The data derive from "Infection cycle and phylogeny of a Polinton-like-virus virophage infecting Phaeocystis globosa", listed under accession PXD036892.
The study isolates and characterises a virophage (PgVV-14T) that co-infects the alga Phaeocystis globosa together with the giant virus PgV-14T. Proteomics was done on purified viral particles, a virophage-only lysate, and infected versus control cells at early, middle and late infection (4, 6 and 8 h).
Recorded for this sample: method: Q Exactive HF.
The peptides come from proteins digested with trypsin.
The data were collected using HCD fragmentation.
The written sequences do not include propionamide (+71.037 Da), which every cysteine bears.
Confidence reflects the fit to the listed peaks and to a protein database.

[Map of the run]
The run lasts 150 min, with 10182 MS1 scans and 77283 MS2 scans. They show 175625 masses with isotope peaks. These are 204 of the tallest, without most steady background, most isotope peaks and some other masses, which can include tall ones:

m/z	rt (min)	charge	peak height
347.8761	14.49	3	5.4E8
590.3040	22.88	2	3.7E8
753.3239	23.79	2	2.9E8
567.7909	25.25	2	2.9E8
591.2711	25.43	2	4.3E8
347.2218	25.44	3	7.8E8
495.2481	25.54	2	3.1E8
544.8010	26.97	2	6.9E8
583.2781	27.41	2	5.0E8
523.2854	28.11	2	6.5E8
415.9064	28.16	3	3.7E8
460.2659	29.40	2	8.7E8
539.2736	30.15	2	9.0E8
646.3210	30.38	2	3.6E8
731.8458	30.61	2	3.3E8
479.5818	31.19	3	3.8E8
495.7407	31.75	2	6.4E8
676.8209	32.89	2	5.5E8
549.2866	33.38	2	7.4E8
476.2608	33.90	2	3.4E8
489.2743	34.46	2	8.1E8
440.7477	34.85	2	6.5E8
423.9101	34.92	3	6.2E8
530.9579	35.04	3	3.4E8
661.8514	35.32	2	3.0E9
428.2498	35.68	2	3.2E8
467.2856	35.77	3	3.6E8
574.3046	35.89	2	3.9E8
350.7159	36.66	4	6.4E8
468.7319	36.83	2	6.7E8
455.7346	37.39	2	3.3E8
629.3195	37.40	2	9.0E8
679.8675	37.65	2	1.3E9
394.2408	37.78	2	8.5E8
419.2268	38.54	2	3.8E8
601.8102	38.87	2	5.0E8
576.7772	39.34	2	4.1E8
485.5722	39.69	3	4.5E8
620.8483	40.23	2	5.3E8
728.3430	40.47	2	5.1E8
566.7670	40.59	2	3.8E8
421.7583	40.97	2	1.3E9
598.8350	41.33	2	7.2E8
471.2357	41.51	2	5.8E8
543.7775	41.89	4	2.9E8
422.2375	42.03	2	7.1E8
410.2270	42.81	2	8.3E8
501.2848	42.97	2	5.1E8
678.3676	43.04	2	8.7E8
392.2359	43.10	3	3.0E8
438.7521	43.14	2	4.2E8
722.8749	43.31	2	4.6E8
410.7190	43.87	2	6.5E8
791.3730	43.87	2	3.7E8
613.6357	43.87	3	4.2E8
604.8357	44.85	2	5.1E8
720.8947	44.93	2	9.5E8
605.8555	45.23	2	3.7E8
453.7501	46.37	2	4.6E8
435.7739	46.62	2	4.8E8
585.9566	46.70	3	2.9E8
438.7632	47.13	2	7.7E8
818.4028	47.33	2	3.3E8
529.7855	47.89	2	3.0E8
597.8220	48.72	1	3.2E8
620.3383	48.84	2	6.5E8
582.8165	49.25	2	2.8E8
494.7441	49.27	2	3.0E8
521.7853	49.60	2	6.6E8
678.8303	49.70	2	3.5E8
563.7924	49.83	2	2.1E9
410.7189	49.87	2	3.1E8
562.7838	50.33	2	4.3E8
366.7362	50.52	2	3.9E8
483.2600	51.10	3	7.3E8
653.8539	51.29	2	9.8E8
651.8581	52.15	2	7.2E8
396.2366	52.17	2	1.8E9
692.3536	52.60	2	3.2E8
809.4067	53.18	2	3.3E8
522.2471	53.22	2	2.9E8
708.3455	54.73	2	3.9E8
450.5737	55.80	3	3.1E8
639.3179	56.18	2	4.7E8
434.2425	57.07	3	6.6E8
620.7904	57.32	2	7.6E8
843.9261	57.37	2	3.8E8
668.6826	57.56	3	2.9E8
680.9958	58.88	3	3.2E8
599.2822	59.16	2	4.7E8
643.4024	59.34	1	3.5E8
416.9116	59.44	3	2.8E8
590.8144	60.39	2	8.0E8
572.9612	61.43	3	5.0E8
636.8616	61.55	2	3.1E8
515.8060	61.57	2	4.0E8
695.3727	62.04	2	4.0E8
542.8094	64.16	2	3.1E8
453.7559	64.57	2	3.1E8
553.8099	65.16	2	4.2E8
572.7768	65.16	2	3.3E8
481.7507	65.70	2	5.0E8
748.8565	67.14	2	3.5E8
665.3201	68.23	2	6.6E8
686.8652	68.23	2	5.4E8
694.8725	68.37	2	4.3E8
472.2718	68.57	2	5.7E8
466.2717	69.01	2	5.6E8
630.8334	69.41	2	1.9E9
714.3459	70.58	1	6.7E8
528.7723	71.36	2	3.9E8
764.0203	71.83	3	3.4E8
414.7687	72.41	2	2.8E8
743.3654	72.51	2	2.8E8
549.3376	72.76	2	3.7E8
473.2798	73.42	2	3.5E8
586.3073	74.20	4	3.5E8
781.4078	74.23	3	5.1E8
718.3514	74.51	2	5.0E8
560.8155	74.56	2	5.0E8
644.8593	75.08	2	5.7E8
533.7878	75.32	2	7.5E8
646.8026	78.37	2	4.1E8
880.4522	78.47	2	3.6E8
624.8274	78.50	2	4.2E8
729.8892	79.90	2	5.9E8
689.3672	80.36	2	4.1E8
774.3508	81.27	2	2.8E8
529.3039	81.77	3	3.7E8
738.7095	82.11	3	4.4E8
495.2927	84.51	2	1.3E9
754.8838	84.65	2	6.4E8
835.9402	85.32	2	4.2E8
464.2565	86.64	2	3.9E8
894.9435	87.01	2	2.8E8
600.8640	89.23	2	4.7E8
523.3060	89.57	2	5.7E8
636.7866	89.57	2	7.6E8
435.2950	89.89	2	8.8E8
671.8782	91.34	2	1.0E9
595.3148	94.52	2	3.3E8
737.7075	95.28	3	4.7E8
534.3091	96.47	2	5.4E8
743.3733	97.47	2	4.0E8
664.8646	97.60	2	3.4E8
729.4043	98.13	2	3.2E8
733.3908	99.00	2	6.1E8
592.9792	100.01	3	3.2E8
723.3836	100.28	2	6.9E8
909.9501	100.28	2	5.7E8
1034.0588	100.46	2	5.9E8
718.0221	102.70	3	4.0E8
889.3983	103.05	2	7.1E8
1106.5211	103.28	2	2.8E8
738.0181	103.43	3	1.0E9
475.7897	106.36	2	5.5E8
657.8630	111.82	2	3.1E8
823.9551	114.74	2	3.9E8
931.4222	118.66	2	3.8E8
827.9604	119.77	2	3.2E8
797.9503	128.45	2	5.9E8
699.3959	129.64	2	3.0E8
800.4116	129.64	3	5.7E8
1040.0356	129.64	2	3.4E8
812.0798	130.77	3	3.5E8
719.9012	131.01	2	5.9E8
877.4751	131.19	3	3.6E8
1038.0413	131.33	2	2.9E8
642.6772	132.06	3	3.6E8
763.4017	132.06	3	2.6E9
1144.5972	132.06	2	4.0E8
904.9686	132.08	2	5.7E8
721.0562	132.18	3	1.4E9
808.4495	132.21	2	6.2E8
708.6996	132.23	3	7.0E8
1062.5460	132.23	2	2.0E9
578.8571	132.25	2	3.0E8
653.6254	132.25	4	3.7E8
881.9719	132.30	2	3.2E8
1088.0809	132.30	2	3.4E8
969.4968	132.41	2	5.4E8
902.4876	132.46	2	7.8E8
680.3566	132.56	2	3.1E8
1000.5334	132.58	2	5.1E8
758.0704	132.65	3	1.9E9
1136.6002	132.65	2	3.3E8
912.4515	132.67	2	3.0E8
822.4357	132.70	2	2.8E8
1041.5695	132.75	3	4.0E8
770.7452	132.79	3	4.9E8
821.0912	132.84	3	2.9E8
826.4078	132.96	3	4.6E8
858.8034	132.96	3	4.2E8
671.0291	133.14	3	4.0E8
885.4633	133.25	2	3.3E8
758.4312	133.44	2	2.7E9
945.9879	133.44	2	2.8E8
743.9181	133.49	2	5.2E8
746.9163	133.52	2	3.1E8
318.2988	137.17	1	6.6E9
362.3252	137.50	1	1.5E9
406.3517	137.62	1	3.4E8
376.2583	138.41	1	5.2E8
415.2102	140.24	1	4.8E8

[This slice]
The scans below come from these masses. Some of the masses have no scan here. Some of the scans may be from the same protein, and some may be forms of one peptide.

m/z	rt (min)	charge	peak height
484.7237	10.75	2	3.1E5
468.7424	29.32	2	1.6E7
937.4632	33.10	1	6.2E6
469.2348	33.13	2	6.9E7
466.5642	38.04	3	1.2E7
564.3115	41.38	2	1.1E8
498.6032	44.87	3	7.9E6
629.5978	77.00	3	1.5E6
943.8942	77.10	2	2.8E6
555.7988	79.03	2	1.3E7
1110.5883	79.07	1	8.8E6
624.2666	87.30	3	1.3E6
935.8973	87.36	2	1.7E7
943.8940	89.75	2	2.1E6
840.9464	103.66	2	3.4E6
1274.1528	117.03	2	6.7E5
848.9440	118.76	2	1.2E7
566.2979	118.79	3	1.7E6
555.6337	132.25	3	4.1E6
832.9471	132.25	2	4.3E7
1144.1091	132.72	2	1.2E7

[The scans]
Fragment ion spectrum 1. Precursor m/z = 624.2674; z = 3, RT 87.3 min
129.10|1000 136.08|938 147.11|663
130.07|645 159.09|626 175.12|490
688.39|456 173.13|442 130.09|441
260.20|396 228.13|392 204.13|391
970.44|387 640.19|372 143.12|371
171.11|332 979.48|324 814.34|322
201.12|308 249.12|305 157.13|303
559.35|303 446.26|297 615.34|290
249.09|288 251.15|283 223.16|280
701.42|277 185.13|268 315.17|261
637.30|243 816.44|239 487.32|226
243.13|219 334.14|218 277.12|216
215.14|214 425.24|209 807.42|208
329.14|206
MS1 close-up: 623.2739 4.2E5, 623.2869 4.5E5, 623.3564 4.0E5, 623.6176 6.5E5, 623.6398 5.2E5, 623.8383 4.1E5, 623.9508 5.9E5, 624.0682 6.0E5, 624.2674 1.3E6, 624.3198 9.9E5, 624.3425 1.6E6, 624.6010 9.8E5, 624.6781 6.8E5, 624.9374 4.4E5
Best hit: TM[Oxidation]M[Oxidation]EDWDNDDVNLLK 0.99
Protein: Acetohydroxy-acid reductoisomerase (PANT1444_LOCUS11805, A0A7S0ERF5, Phaeocystis antarctica)
Identified fragments:
- y1, 147.11
- y2, 260.20
- y4, 487.32
- y6, 701.42
- y7, 816.44
- b2, 249.09
- b5, 640.19
- y1-H2O, 129.10
- y1-NH3, 130.09
- internal DVN, 329.14
- W immonium, 159.09

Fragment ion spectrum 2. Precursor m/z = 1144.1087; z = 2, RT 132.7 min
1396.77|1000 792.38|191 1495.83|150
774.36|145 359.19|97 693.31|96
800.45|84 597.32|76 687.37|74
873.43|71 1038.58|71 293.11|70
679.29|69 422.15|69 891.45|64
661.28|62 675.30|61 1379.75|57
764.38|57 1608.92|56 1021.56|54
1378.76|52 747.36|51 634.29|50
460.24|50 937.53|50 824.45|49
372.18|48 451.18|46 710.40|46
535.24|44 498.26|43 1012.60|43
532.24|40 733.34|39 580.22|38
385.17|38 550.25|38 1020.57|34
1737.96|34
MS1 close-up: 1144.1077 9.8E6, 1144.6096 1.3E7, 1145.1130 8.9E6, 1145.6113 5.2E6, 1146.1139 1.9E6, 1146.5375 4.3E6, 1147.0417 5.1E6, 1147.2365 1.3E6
Best hit: no confident match

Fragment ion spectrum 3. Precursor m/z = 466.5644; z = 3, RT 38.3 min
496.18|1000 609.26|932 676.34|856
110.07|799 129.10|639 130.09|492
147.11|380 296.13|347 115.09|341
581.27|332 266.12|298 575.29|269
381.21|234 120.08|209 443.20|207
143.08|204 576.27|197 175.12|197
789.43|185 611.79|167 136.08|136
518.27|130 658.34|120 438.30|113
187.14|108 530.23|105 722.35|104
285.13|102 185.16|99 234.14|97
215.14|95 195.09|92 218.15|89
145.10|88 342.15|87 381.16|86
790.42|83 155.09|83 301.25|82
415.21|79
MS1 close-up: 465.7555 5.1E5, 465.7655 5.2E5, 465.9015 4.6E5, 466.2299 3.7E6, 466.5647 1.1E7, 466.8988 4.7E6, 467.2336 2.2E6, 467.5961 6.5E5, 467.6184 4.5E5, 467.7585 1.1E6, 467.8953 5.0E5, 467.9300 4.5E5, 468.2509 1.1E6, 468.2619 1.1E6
Best hit: HQDDIITGHFSK 0.99
Protein: Acetohydroxy-acid reductoisomerase (PANT1444_LOCUS11805, A0A7S0ERF5, Phaeocystis antarctica)
Identified fragments:
- y1, 147.11
- y2, 234.14
- y3, 381.21
- y4, 518.27
- y5, 575.29
- y6, 676.34
- y7, 789.43
- b2, 266.12
- b3, 381.16
- b4, 496.18
- b5, 609.26
- b6, 722.35
- y1-H2O, 129.10
- y1-NH3, 130.09
- y6-H2O, 658.34
- a5, 581.27
- internal IT-CO, 187.14
- internal GH, 195.09
- internal IT, 215.14
- internal HF, 285.13
- internal TGH, 296.13
- internal GHF, 342.15
- internal TGHF, 443.20
- H immonium, 110.07
- F immonium, 120.08

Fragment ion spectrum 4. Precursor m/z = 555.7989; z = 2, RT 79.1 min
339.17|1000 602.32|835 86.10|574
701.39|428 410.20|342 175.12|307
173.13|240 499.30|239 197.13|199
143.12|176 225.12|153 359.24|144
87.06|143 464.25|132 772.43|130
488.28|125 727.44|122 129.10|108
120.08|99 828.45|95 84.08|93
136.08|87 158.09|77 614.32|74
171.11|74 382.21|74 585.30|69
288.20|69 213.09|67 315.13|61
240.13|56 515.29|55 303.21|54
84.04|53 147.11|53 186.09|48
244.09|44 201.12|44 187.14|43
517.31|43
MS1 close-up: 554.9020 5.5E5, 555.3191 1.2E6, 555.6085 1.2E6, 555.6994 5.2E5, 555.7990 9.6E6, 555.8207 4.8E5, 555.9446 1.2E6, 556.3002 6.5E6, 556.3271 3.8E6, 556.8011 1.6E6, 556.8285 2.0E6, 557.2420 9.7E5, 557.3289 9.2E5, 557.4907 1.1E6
Best hit: [Gln->pyro-Glu]-QLNAVNEAIR 0.99
Protein: Acetohydroxy-acid reductoisomerase (PANT1444_LOCUS11805, A0A7S0ERF5, Phaeocystis antarctica)
Identified fragments:
- y1, 175.12
- y2, 288.20
- y3, 359.24
- y4, 488.28
- y5, 602.32
- y6, 701.39
- y7, 772.43
- b2, 225.12
- b3, 339.17
- b4, 410.20
- y1-NH3, 158.09
- y5-NH3, 585.30
- a1, 84.04
- a2, 197.13
- a4, 382.21
- internal AV-CO, 143.12
- internal AV, 171.11
- internal NA, 186.09
- internal NE, 244.09
- internal NEA, 315.13
- L/I immonium, 86.10
- N immonium, 87.06

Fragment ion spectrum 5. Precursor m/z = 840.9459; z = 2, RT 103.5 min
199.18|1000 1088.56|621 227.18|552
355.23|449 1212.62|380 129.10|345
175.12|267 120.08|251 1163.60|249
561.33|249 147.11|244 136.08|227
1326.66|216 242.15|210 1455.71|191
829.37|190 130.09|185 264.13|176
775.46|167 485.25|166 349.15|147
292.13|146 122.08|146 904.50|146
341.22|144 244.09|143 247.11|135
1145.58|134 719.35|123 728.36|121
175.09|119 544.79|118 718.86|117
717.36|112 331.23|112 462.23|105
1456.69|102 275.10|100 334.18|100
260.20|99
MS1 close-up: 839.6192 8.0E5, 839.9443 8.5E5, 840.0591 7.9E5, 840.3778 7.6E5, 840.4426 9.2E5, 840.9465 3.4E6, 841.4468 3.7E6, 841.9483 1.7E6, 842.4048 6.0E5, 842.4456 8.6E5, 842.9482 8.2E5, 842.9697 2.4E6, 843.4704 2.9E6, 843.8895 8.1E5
Best hit: LIQYGW[Oxidation]ETITEALK 0.75 or another sequence or form 0.25
Protein: Acetohydroxy-acid reductoisomerase (PANT1444_LOCUS11805, A0A7S0ERF5, Phaeocystis antarctica), if the peptide is right
Identified fragments:
- y1, 147.11
- y2, 260.20
- y3, 331.23
- y5, 561.33
- y7, 775.46
- y8, 904.50
- y10, 1163.60
- y11, 1326.66
- b2, 227.18
- b3, 355.23
- y1-H2O, 129.10
- y1-NH3, 130.09
- y9-H2O, 1088.56
- y9-H2O^2, 544.79
- y10-H2O, 1145.58
- y12-H2O^2, 718.86
- y12-NH3^2, 719.35
- a2, 199.18
- internal IQ, 242.15
- internal QY-CO, 264.13
- internal QY, 292.13
- internal QYG, 349.15
- internal IQYG, 462.23
- Y immonium, 136.08

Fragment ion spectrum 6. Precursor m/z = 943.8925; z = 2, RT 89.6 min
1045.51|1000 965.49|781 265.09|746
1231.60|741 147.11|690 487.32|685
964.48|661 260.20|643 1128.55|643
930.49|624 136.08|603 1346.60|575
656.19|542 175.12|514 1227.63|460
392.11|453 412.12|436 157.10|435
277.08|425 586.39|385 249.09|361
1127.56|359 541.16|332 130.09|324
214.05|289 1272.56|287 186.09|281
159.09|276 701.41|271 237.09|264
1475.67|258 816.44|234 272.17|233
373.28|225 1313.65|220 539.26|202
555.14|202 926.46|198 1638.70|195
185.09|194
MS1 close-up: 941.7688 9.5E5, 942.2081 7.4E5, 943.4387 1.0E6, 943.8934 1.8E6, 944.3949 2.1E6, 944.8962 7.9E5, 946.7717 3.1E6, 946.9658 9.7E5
Compared with scan 1, the neutral mass is about 15.99 Da heavier. Recurring here: that scan's b2, y1, y2, y4, y6 and y7. Moved by the same mass: scan 1's b5 to 656.19.
Best hit: TM[Oxidation]M[Dioxidation]EDWDNDDVNLLK 0.90
Protein: Acetohydroxy-acid reductoisomerase (PANT1444_LOCUS11805, A0A7S0ERF5, Phaeocystis antarctica)
Identified fragments:
- y1, 147.11
- y2, 260.20
- y3, 373.28
- y4, 487.32
- y5, 586.39
- y6, 701.41
- y7, 816.44
- y8, 930.49
- y9, 1045.51
- y10, 1231.60
- y11, 1346.60
- y12, 1475.67
- y13, 1638.70
- b2, 249.09
- b3, 412.12
- b4, 541.16
- b5, 656.19
- y1-NH3, 130.09
- b2-CH4SO, 185.09
- internal M[Oxidation]M[Dioxidation]ED, 555.14
- W immonium, 159.09

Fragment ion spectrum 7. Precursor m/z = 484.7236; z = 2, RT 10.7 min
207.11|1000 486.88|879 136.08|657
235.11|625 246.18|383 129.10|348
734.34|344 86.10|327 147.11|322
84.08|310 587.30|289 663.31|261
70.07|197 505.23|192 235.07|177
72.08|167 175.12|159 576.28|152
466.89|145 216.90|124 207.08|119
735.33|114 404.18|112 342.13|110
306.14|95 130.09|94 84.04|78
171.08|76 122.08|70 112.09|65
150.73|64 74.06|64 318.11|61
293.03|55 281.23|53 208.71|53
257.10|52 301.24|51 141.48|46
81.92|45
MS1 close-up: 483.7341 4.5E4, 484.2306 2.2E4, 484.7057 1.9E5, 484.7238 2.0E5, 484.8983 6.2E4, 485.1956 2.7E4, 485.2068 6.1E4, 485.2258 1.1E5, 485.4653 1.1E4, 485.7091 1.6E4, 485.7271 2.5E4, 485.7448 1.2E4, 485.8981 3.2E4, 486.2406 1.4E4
Best hit: AYASATGGDR 0.99
Protein: Acetohydroxy-acid reductoisomerase (PANT1444_LOCUS11805, A0A7S0ERF5, Phaeocystis antarctica)
Identified fragments:
- y1, 175.12
- y4, 404.18
- y5, 505.23
- y6, 576.28
- y7, 663.31
- y8, 734.34
- b2, 235.11
- b3, 306.14
- a2, 207.11
- T immonium, 74.06
- R-NH3 immonium, 112.09
- Y immonium, 136.08

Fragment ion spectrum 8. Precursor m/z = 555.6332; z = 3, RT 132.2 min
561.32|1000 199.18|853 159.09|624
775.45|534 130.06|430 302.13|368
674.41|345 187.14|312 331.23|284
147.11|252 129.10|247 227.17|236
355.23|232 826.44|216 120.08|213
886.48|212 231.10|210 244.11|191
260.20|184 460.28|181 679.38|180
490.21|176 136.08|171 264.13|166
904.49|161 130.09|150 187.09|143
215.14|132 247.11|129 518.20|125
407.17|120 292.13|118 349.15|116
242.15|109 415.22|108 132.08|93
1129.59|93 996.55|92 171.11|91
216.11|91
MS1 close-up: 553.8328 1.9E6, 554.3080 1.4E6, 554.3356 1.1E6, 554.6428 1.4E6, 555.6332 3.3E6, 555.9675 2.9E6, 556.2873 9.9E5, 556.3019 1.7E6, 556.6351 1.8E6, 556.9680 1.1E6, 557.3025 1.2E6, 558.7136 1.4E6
Best hit: LIQYGWETITEALK 0.99
Protein: Acetohydroxy-acid reductoisomerase (PANT1444_LOCUS11805, A0A7S0ERF5, Phaeocystis antarctica)
Identified fragments:
- y1, 147.11
- y2, 260.20
- y3, 331.23
- y4, 460.28
- y5, 561.32
- y6, 674.41
- y7, 775.45
- y8, 904.49
- b2, 227.17
- b3, 355.23
- y1-H2O, 129.10
- y1-NH3, 130.09
- y8-H2O, 886.48
- y10-H2O, 1129.59
- a2, 199.18
- internal TI-CO, 187.14
- internal TI, 215.14
- internal GW-CO, 216.11
- internal ET, 231.10
- internal IQ, 242.15
- internal GW, 244.11
- internal QY-CO, 264.13
- internal QY, 292.13
- internal TEA, 302.13
- internal QYG, 349.15
- internal YGW, 407.17
- internal ITEA, 415.22
- Y immonium, 136.08
- W immonium, 159.09

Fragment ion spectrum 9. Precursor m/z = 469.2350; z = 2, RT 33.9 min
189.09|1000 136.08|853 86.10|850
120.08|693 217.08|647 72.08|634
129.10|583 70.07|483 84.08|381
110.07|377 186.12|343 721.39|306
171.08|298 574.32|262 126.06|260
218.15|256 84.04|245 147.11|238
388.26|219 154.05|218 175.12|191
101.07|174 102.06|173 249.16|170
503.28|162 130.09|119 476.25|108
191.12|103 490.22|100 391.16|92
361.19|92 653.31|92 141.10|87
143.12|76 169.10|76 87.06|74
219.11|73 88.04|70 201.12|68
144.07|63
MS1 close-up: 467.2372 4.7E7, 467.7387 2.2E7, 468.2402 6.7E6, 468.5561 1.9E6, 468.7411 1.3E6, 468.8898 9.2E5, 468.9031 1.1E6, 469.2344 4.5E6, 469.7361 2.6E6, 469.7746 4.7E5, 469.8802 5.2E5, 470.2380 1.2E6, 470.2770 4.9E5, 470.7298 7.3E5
Best hit: SEFAN[Deamidated]GIAK 0.99
Protein: Acetohydroxy-acid reductoisomerase (PANT1444_LOCUS11805, A0A7S0ERF5, Phaeocystis antarctica)
Identified fragments:
- y1, 147.11
- y2, 218.15
- y4, 388.26
- y5, 503.28
- y6, 574.32
- y7, 721.39
- b2, 217.08
- y1-H2O, 129.10
- y1-NH3, 130.09
- y2-NH3, 201.12
- a2, 189.09
- internal FA-CO, 191.12
- internal FA, 219.11
- internal FAN[Deamidated]G, 391.16
- E-H2O immonium, 84.04
- K-NH3 immonium, 84.08
- L/I immonium, 86.10
- E immonium, 102.06
- F immonium, 120.08

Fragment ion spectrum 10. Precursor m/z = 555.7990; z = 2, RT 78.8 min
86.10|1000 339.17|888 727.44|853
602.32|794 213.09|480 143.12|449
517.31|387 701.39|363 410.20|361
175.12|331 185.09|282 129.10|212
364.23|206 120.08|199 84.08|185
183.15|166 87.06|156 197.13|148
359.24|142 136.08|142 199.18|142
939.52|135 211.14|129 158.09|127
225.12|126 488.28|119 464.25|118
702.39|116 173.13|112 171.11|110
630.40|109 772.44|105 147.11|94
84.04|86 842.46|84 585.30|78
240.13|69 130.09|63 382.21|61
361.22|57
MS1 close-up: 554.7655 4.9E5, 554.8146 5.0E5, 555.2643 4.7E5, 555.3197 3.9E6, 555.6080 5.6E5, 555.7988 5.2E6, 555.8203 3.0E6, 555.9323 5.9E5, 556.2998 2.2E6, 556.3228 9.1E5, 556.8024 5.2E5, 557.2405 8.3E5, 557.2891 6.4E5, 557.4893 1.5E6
Same precursor as scan 4 and at about the same time. Recurring here: that scan's b2, b3, b4, y1, y3, y4, y5 and y6.
Best hit: [Gln->pyro-Glu]-QLNAVNEAIR 0.99
Protein: Acetohydroxy-acid reductoisomerase (PANT1444_LOCUS11805, A0A7S0ERF5, Phaeocystis antarctica)
Identified fragments:
- y1, 175.12
- y3, 359.24
- y4, 488.28
- y5, 602.32
- y6, 701.39
- b2, 225.12
- b3, 339.17
- b4, 410.20
- y1-NH3, 158.09
- y5-NH3, 585.30
- a1, 84.04
- a2, 197.13
- a4, 382.21
- internal AV-CO, 143.12
- internal AV, 171.11
- L/I immonium, 86.10
- N immonium, 87.06

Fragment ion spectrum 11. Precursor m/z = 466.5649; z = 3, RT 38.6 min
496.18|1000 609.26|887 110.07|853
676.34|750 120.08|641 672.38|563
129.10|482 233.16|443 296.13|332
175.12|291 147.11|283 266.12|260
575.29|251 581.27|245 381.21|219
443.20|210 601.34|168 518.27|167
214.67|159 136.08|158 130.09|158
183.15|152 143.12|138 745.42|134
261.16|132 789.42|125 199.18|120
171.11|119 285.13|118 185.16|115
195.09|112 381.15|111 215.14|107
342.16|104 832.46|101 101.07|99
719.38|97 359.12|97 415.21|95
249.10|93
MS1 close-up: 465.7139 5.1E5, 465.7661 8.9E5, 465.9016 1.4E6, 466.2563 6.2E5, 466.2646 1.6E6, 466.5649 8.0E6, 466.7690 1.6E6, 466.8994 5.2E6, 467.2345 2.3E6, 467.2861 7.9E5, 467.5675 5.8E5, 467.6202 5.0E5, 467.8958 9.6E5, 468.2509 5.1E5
Same precursor as scan 3 and at about the same time. Shared peaks include that scan's b4, b5, y1, y3, y4, y5, y6 and y7.
Best hit: HQDDIITGHFSK 0.99
Protein: Acetohydroxy-acid reductoisomerase (PANT1444_LOCUS11805, A0A7S0ERF5, Phaeocystis antarctica)
Identified fragments:
- y1, 147.11
- y3, 381.21
- y4, 518.27
- y5, 575.29
- y6, 676.34
- y7, 789.42
- b2, 266.12
- b3, 381.15
- b4, 496.18
- b5, 609.26
- y1-H2O, 129.10
- y1-NH3, 130.09
- b2-NH3, 249.10
- a5, 581.27
- internal GH, 195.09
- internal IT, 215.14
- internal HF, 285.13
- internal TGH, 296.13
- internal GHF, 342.16
- internal QDD, 359.12
- internal TGHF, 443.20
- Q immonium, 101.07
- H immonium, 110.07
- F immonium, 120.08

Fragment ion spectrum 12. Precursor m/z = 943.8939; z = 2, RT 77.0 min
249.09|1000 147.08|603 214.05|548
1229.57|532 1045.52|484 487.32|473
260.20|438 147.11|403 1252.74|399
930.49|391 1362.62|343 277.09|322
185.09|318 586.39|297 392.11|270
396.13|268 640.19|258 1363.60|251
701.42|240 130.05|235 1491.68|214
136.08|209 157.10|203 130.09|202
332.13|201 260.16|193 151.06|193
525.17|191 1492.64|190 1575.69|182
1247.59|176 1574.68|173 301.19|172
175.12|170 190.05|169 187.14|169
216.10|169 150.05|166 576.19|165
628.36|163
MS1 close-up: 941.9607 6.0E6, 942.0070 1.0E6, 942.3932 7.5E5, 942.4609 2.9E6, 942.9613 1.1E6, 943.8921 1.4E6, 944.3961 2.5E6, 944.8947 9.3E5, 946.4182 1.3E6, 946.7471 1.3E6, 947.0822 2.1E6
Same precursor as scan 6, but 13 min earlier. A modification may sit on another residue here, which would move the fragments between the two sites. Shared peaks include that scan's y1, y2, y4, y5, y6, y8 and y9.
Best hit: TMM[Dioxidation]EDW[Oxidation]DNDDVNLLK 0.90
Protein: Acetohydroxy-acid reductoisomerase (PANT1444_LOCUS11805, A0A7S0ERF5, Phaeocystis antarctica)
Identified fragments:
- y1, 147.11
- y2, 260.20
- y4, 487.32
- y5, 586.39
- y6, 701.42
- y8, 930.49
- y9, 1045.52
- y10, 1247.59
- y11, 1362.62
- b3, 396.13
- b4, 525.17
- b5, 640.19
- y1-NH3, 130.09
- y10-H2O, 1229.57

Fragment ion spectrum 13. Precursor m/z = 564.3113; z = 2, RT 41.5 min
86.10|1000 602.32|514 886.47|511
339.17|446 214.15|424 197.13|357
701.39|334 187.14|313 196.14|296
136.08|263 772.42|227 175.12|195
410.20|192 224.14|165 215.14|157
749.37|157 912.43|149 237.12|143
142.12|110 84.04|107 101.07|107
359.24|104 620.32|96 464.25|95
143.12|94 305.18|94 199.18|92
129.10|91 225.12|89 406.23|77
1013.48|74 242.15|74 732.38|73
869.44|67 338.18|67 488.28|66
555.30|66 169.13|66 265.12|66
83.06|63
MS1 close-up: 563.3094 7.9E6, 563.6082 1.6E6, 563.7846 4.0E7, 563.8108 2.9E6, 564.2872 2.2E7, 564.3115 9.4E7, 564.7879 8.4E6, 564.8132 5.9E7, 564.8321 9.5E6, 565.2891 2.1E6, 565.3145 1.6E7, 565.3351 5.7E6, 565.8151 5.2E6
Against scan 10, the neutral mass is about 17.02 Da heavier. The peaks in common include that scan's y1, y3, y4, y5 and y6. Shifted by that mass: scan 10's b2 to 242.15.
Best hit: QLNAVNEAIR 0.99
Protein: Acetohydroxy-acid reductoisomerase (PANT1444_LOCUS11805, A0A7S0ERF5, Phaeocystis antarctica)
Identified fragments:
- y1, 175.12
- y3, 359.24
- y4, 488.28
- y5, 602.32
- y6, 701.39
- y7, 772.42
- y8, 886.47
- b2, 242.15
- y8-NH3, 869.44
- b2-H2O, 224.14
- b2-NH3, 225.12
- b3-H2O, 338.18
- b3-NH3, 339.17
- b4-NH3, 410.20
- a1, 101.07
- a2, 214.15
- p-H2O^2, 555.30
- E-H2O immonium, 84.04
- L/I immonium, 86.10

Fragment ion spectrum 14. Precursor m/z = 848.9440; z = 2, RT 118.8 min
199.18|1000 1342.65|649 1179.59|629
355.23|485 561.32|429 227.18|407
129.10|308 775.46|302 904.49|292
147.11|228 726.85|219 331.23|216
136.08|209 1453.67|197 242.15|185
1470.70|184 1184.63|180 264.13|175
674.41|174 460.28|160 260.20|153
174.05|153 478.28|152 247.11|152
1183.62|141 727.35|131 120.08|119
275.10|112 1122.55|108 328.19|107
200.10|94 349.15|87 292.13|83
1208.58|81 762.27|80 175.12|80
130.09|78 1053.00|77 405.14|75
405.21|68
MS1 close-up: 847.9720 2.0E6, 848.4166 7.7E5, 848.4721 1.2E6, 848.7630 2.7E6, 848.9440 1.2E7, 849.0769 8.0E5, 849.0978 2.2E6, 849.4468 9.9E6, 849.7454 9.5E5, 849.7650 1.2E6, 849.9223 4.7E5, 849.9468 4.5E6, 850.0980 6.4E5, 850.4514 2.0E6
Compared with scan 8, the neutral mass is about 32.00 Da heavier. Recurring here: that scan's y1, y2, y3, y4, y5, y6, y7 and y8.
Best hit: LIQYGW[Dioxidation]ETITEALK 0.90
Protein: Acetohydroxy-acid reductoisomerase (PANT1444_LOCUS11805, A0A7S0ERF5, Phaeocystis antarctica)
Identified fragments:
- y1, 147.11
- y2, 260.20
- y3, 331.23
- y4, 460.28
- y5, 561.32
- y6, 674.41
- y7, 775.46
- y8, 904.49
- y10, 1179.59
- y11, 1342.65
- y12, 1470.70
- b2, 227.18
- b3, 355.23
- y1-H2O, 129.10
- y1-NH3, 130.09
- y12-NH3, 1453.67
- y12-H2O^2, 726.85
- y12-NH3^2, 727.35
- a2, 199.18
- internal IQ, 242.15
- internal QY-CO, 264.13
- internal QY, 292.13
- internal QYG, 349.15
- internal GW[Dioxidation]E, 405.14
- internal IQY, 405.21
- Y immonium, 136.08

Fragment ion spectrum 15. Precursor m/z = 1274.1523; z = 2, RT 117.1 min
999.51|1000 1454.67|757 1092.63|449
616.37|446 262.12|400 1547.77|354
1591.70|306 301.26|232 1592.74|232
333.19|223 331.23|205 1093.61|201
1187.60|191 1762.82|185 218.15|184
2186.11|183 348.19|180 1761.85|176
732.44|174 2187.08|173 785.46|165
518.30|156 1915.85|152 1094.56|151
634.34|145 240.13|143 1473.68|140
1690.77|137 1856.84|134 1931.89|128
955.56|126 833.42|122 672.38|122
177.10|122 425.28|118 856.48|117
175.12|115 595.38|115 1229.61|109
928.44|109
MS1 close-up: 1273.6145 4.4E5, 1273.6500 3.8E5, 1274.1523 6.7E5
Best hit: GFGVPTLIAVHPENDPTGDGLEIAK 0.90
Protein: Acetohydroxy-acid reductoisomerase (PANT1444_LOCUS11805, A0A7S0ERF5, Phaeocystis antarctica)
Identified fragments:
- y2, 218.15
- y3, 331.23
- y12, 1229.61
- y15, 1592.74
- b3, 262.12
- b7, 672.38
- b8, 785.46
- b9, 856.48
- b10, 955.56
- b11, 1092.63
- b15, 1547.77
- a2, 177.10
- internal PTLI, 425.28
- internal PTLIAV, 595.38

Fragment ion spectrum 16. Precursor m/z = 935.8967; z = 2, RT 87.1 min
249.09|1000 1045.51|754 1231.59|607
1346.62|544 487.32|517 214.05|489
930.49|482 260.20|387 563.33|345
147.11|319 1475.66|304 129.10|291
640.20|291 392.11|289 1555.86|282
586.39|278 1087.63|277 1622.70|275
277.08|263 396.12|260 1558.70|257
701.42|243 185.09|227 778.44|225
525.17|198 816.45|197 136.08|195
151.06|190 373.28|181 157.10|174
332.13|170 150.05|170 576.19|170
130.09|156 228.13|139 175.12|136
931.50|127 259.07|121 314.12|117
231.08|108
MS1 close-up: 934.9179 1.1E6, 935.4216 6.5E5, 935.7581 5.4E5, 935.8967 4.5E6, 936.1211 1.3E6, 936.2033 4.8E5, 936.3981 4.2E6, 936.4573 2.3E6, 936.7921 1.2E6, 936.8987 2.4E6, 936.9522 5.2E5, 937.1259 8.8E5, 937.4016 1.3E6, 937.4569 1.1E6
The same neutral mass as scan 1, in a different charge state and at about the same time. Shared peaks include that scan's b2, b5, y1, y2, y4, y6 and y7.
Best hit: TM[Oxidation]M[Oxidation]EDWDNDDVNLLK 0.99
Protein: Acetohydroxy-acid reductoisomerase (PANT1444_LOCUS11805, A0A7S0ERF5, Phaeocystis antarctica)
Identified fragments:
- y1, 147.11
- y2, 260.20
- y3, 373.28
- y4, 487.32
- y5, 586.39
- y6, 701.42
- y7, 816.45
- y8, 930.49
- y9, 1045.51
- y10, 1231.59
- y11, 1346.62
- y12, 1475.66
- y13, 1622.70
- b2, 249.09
- b3, 396.12
- b4, 525.17
- b5, 640.20
- y1-H2O, 129.10
- y1-NH3, 130.09
- y13-CH4SO, 1558.70
- b2-CH4SO, 185.09
- b2-H2O, 231.08
- b3-CH4SO, 332.13
- b5-CH4SO, 576.19
- internal NL, 228.13
- internal M[Oxidation]E-H2O, 259.07
- internal M[Oxidation]E, 277.08
- internal M[Oxidation]ED, 392.11

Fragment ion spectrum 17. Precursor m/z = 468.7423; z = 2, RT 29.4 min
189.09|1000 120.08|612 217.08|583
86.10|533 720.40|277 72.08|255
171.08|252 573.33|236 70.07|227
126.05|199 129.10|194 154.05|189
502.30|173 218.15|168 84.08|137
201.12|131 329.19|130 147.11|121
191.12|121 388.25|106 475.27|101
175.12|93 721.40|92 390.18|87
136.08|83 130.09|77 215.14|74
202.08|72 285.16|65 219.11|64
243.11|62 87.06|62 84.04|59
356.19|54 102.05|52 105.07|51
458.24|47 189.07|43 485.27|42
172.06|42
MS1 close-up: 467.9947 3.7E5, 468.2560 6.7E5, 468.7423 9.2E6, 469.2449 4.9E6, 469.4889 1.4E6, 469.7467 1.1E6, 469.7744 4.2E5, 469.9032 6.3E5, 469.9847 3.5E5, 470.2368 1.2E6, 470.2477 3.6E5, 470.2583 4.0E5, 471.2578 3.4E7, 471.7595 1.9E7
Compared with scan 9, this peptide measures about 0.99 Da lighter. Shared peaks include that scan's b2, y1, y2 and y4. Shifted by that mass: scan 9's y5 to 502.30, y6 to 573.33, y7 to 720.40.
Best hit: SEFANGIAK 0.99
Protein: Acetohydroxy-acid reductoisomerase (PANT1444_LOCUS11805, A0A7S0ERF5, Phaeocystis antarctica)
Identified fragments:
- y1, 147.11
- y2, 218.15
- y4, 388.25
- y5, 502.30
- y6, 573.33
- y7, 720.40
- b2, 217.08
- y1-H2O, 129.10
- y1-NH3, 130.09
- y2-NH3, 201.12
- y5-NH3, 485.27
- a2, 189.09
- internal FA-CO, 191.12
- internal FA, 219.11
- internal ANG, 243.11
- internal NGI, 285.16
- internal ANGI, 356.19
- internal FANG, 390.18
- E-H2O immonium, 84.04
- K-NH3 immonium, 84.08
- L/I immonium, 86.10
- N immonium, 87.06
- E immonium, 102.05
- F immonium, 120.08

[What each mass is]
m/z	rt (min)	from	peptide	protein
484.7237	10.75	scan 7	AYASATGGDR	Acetohydroxy-acid reductoisomerase (A0A7S0ERF5)
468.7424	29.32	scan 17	SEFANGIAK	Acetohydroxy-acid reductoisomerase (A0A7S0ERF5)
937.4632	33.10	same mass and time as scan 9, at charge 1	SEFAN[Deamidated]GIAK	Acetohydroxy-acid reductoisomerase (A0A7S0ERF5)
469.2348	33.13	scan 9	SEFAN[Deamidated]GIAK	Acetohydroxy-acid reductoisomerase (A0A7S0ERF5)
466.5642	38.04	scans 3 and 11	HQDDIITGHFSK	Acetohydroxy-acid reductoisomerase (A0A7S0ERF5)
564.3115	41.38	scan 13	QLNAVNEAIR	Acetohydroxy-acid reductoisomerase (A0A7S0ERF5)
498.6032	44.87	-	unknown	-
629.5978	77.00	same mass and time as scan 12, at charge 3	TMM[Dioxidation]EDW[Oxidation]DNDDVNLLK	Acetohydroxy-acid reductoisomerase (A0A7S0ERF5)
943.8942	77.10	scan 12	TMM[Dioxidation]EDW[Oxidation]DNDDVNLLK	Acetohydroxy-acid reductoisomerase (A0A7S0ERF5)
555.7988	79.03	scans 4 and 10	[Gln->pyro-Glu]-QLNAVNEAIR	Acetohydroxy-acid reductoisomerase (A0A7S0ERF5)
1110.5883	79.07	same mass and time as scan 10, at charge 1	[Gln->pyro-Glu]-QLNAVNEAIR	Acetohydroxy-acid reductoisomerase (A0A7S0ERF5)
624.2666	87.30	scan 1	TM[Oxidation]M[Oxidation]EDWDNDDVNLLK	Acetohydroxy-acid reductoisomerase (A0A7S0ERF5)
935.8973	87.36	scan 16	TM[Oxidation]M[Oxidation]EDWDNDDVNLLK	Acetohydroxy-acid reductoisomerase (A0A7S0ERF5)
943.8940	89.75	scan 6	TM[Oxidation]M[Dioxidation]EDWDNDDVNLLK	Acetohydroxy-acid reductoisomerase (A0A7S0ERF5)
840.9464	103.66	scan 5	LIQYGW[Oxidation]ETITEALK (uncertain)	Acetohydroxy-acid reductoisomerase (A0A7S0ERF5), if the peptide is right
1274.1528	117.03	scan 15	GFGVPTLIAVHPENDPTGDGLEIAK	Acetohydroxy-acid reductoisomerase (A0A7S0ERF5)
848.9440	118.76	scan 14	LIQYGW[Dioxidation]ETITEALK	Acetohydroxy-acid reductoisomerase (A0A7S0ERF5)
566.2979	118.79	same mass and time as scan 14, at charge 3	LIQYGW[Dioxidation]ETITEALK	Acetohydroxy-acid reductoisomerase (A0A7S0ERF5)
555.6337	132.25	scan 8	LIQYGWETITEALK	Acetohydroxy-acid reductoisomerase (A0A7S0ERF5)
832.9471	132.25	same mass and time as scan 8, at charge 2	LIQYGWETITEALK	Acetohydroxy-acid reductoisomerase (A0A7S0ERF5)
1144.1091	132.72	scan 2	unknown	-

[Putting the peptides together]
- Scans 1, 3, 4, 6, 7, 8, 9, 10, 11, 12, 13, 14, 15, 16 and 17: 7 peptides of Acetohydroxy-acid reductoisomerase (PANT1444_LOCUS11805, A0A7S0ERF5, Phaeocystis antarctica). These scans cover residues 28-36, 170-204, 255-268, 305-331 and 461-470 of its 496 residues. Scan 5 may belong here too.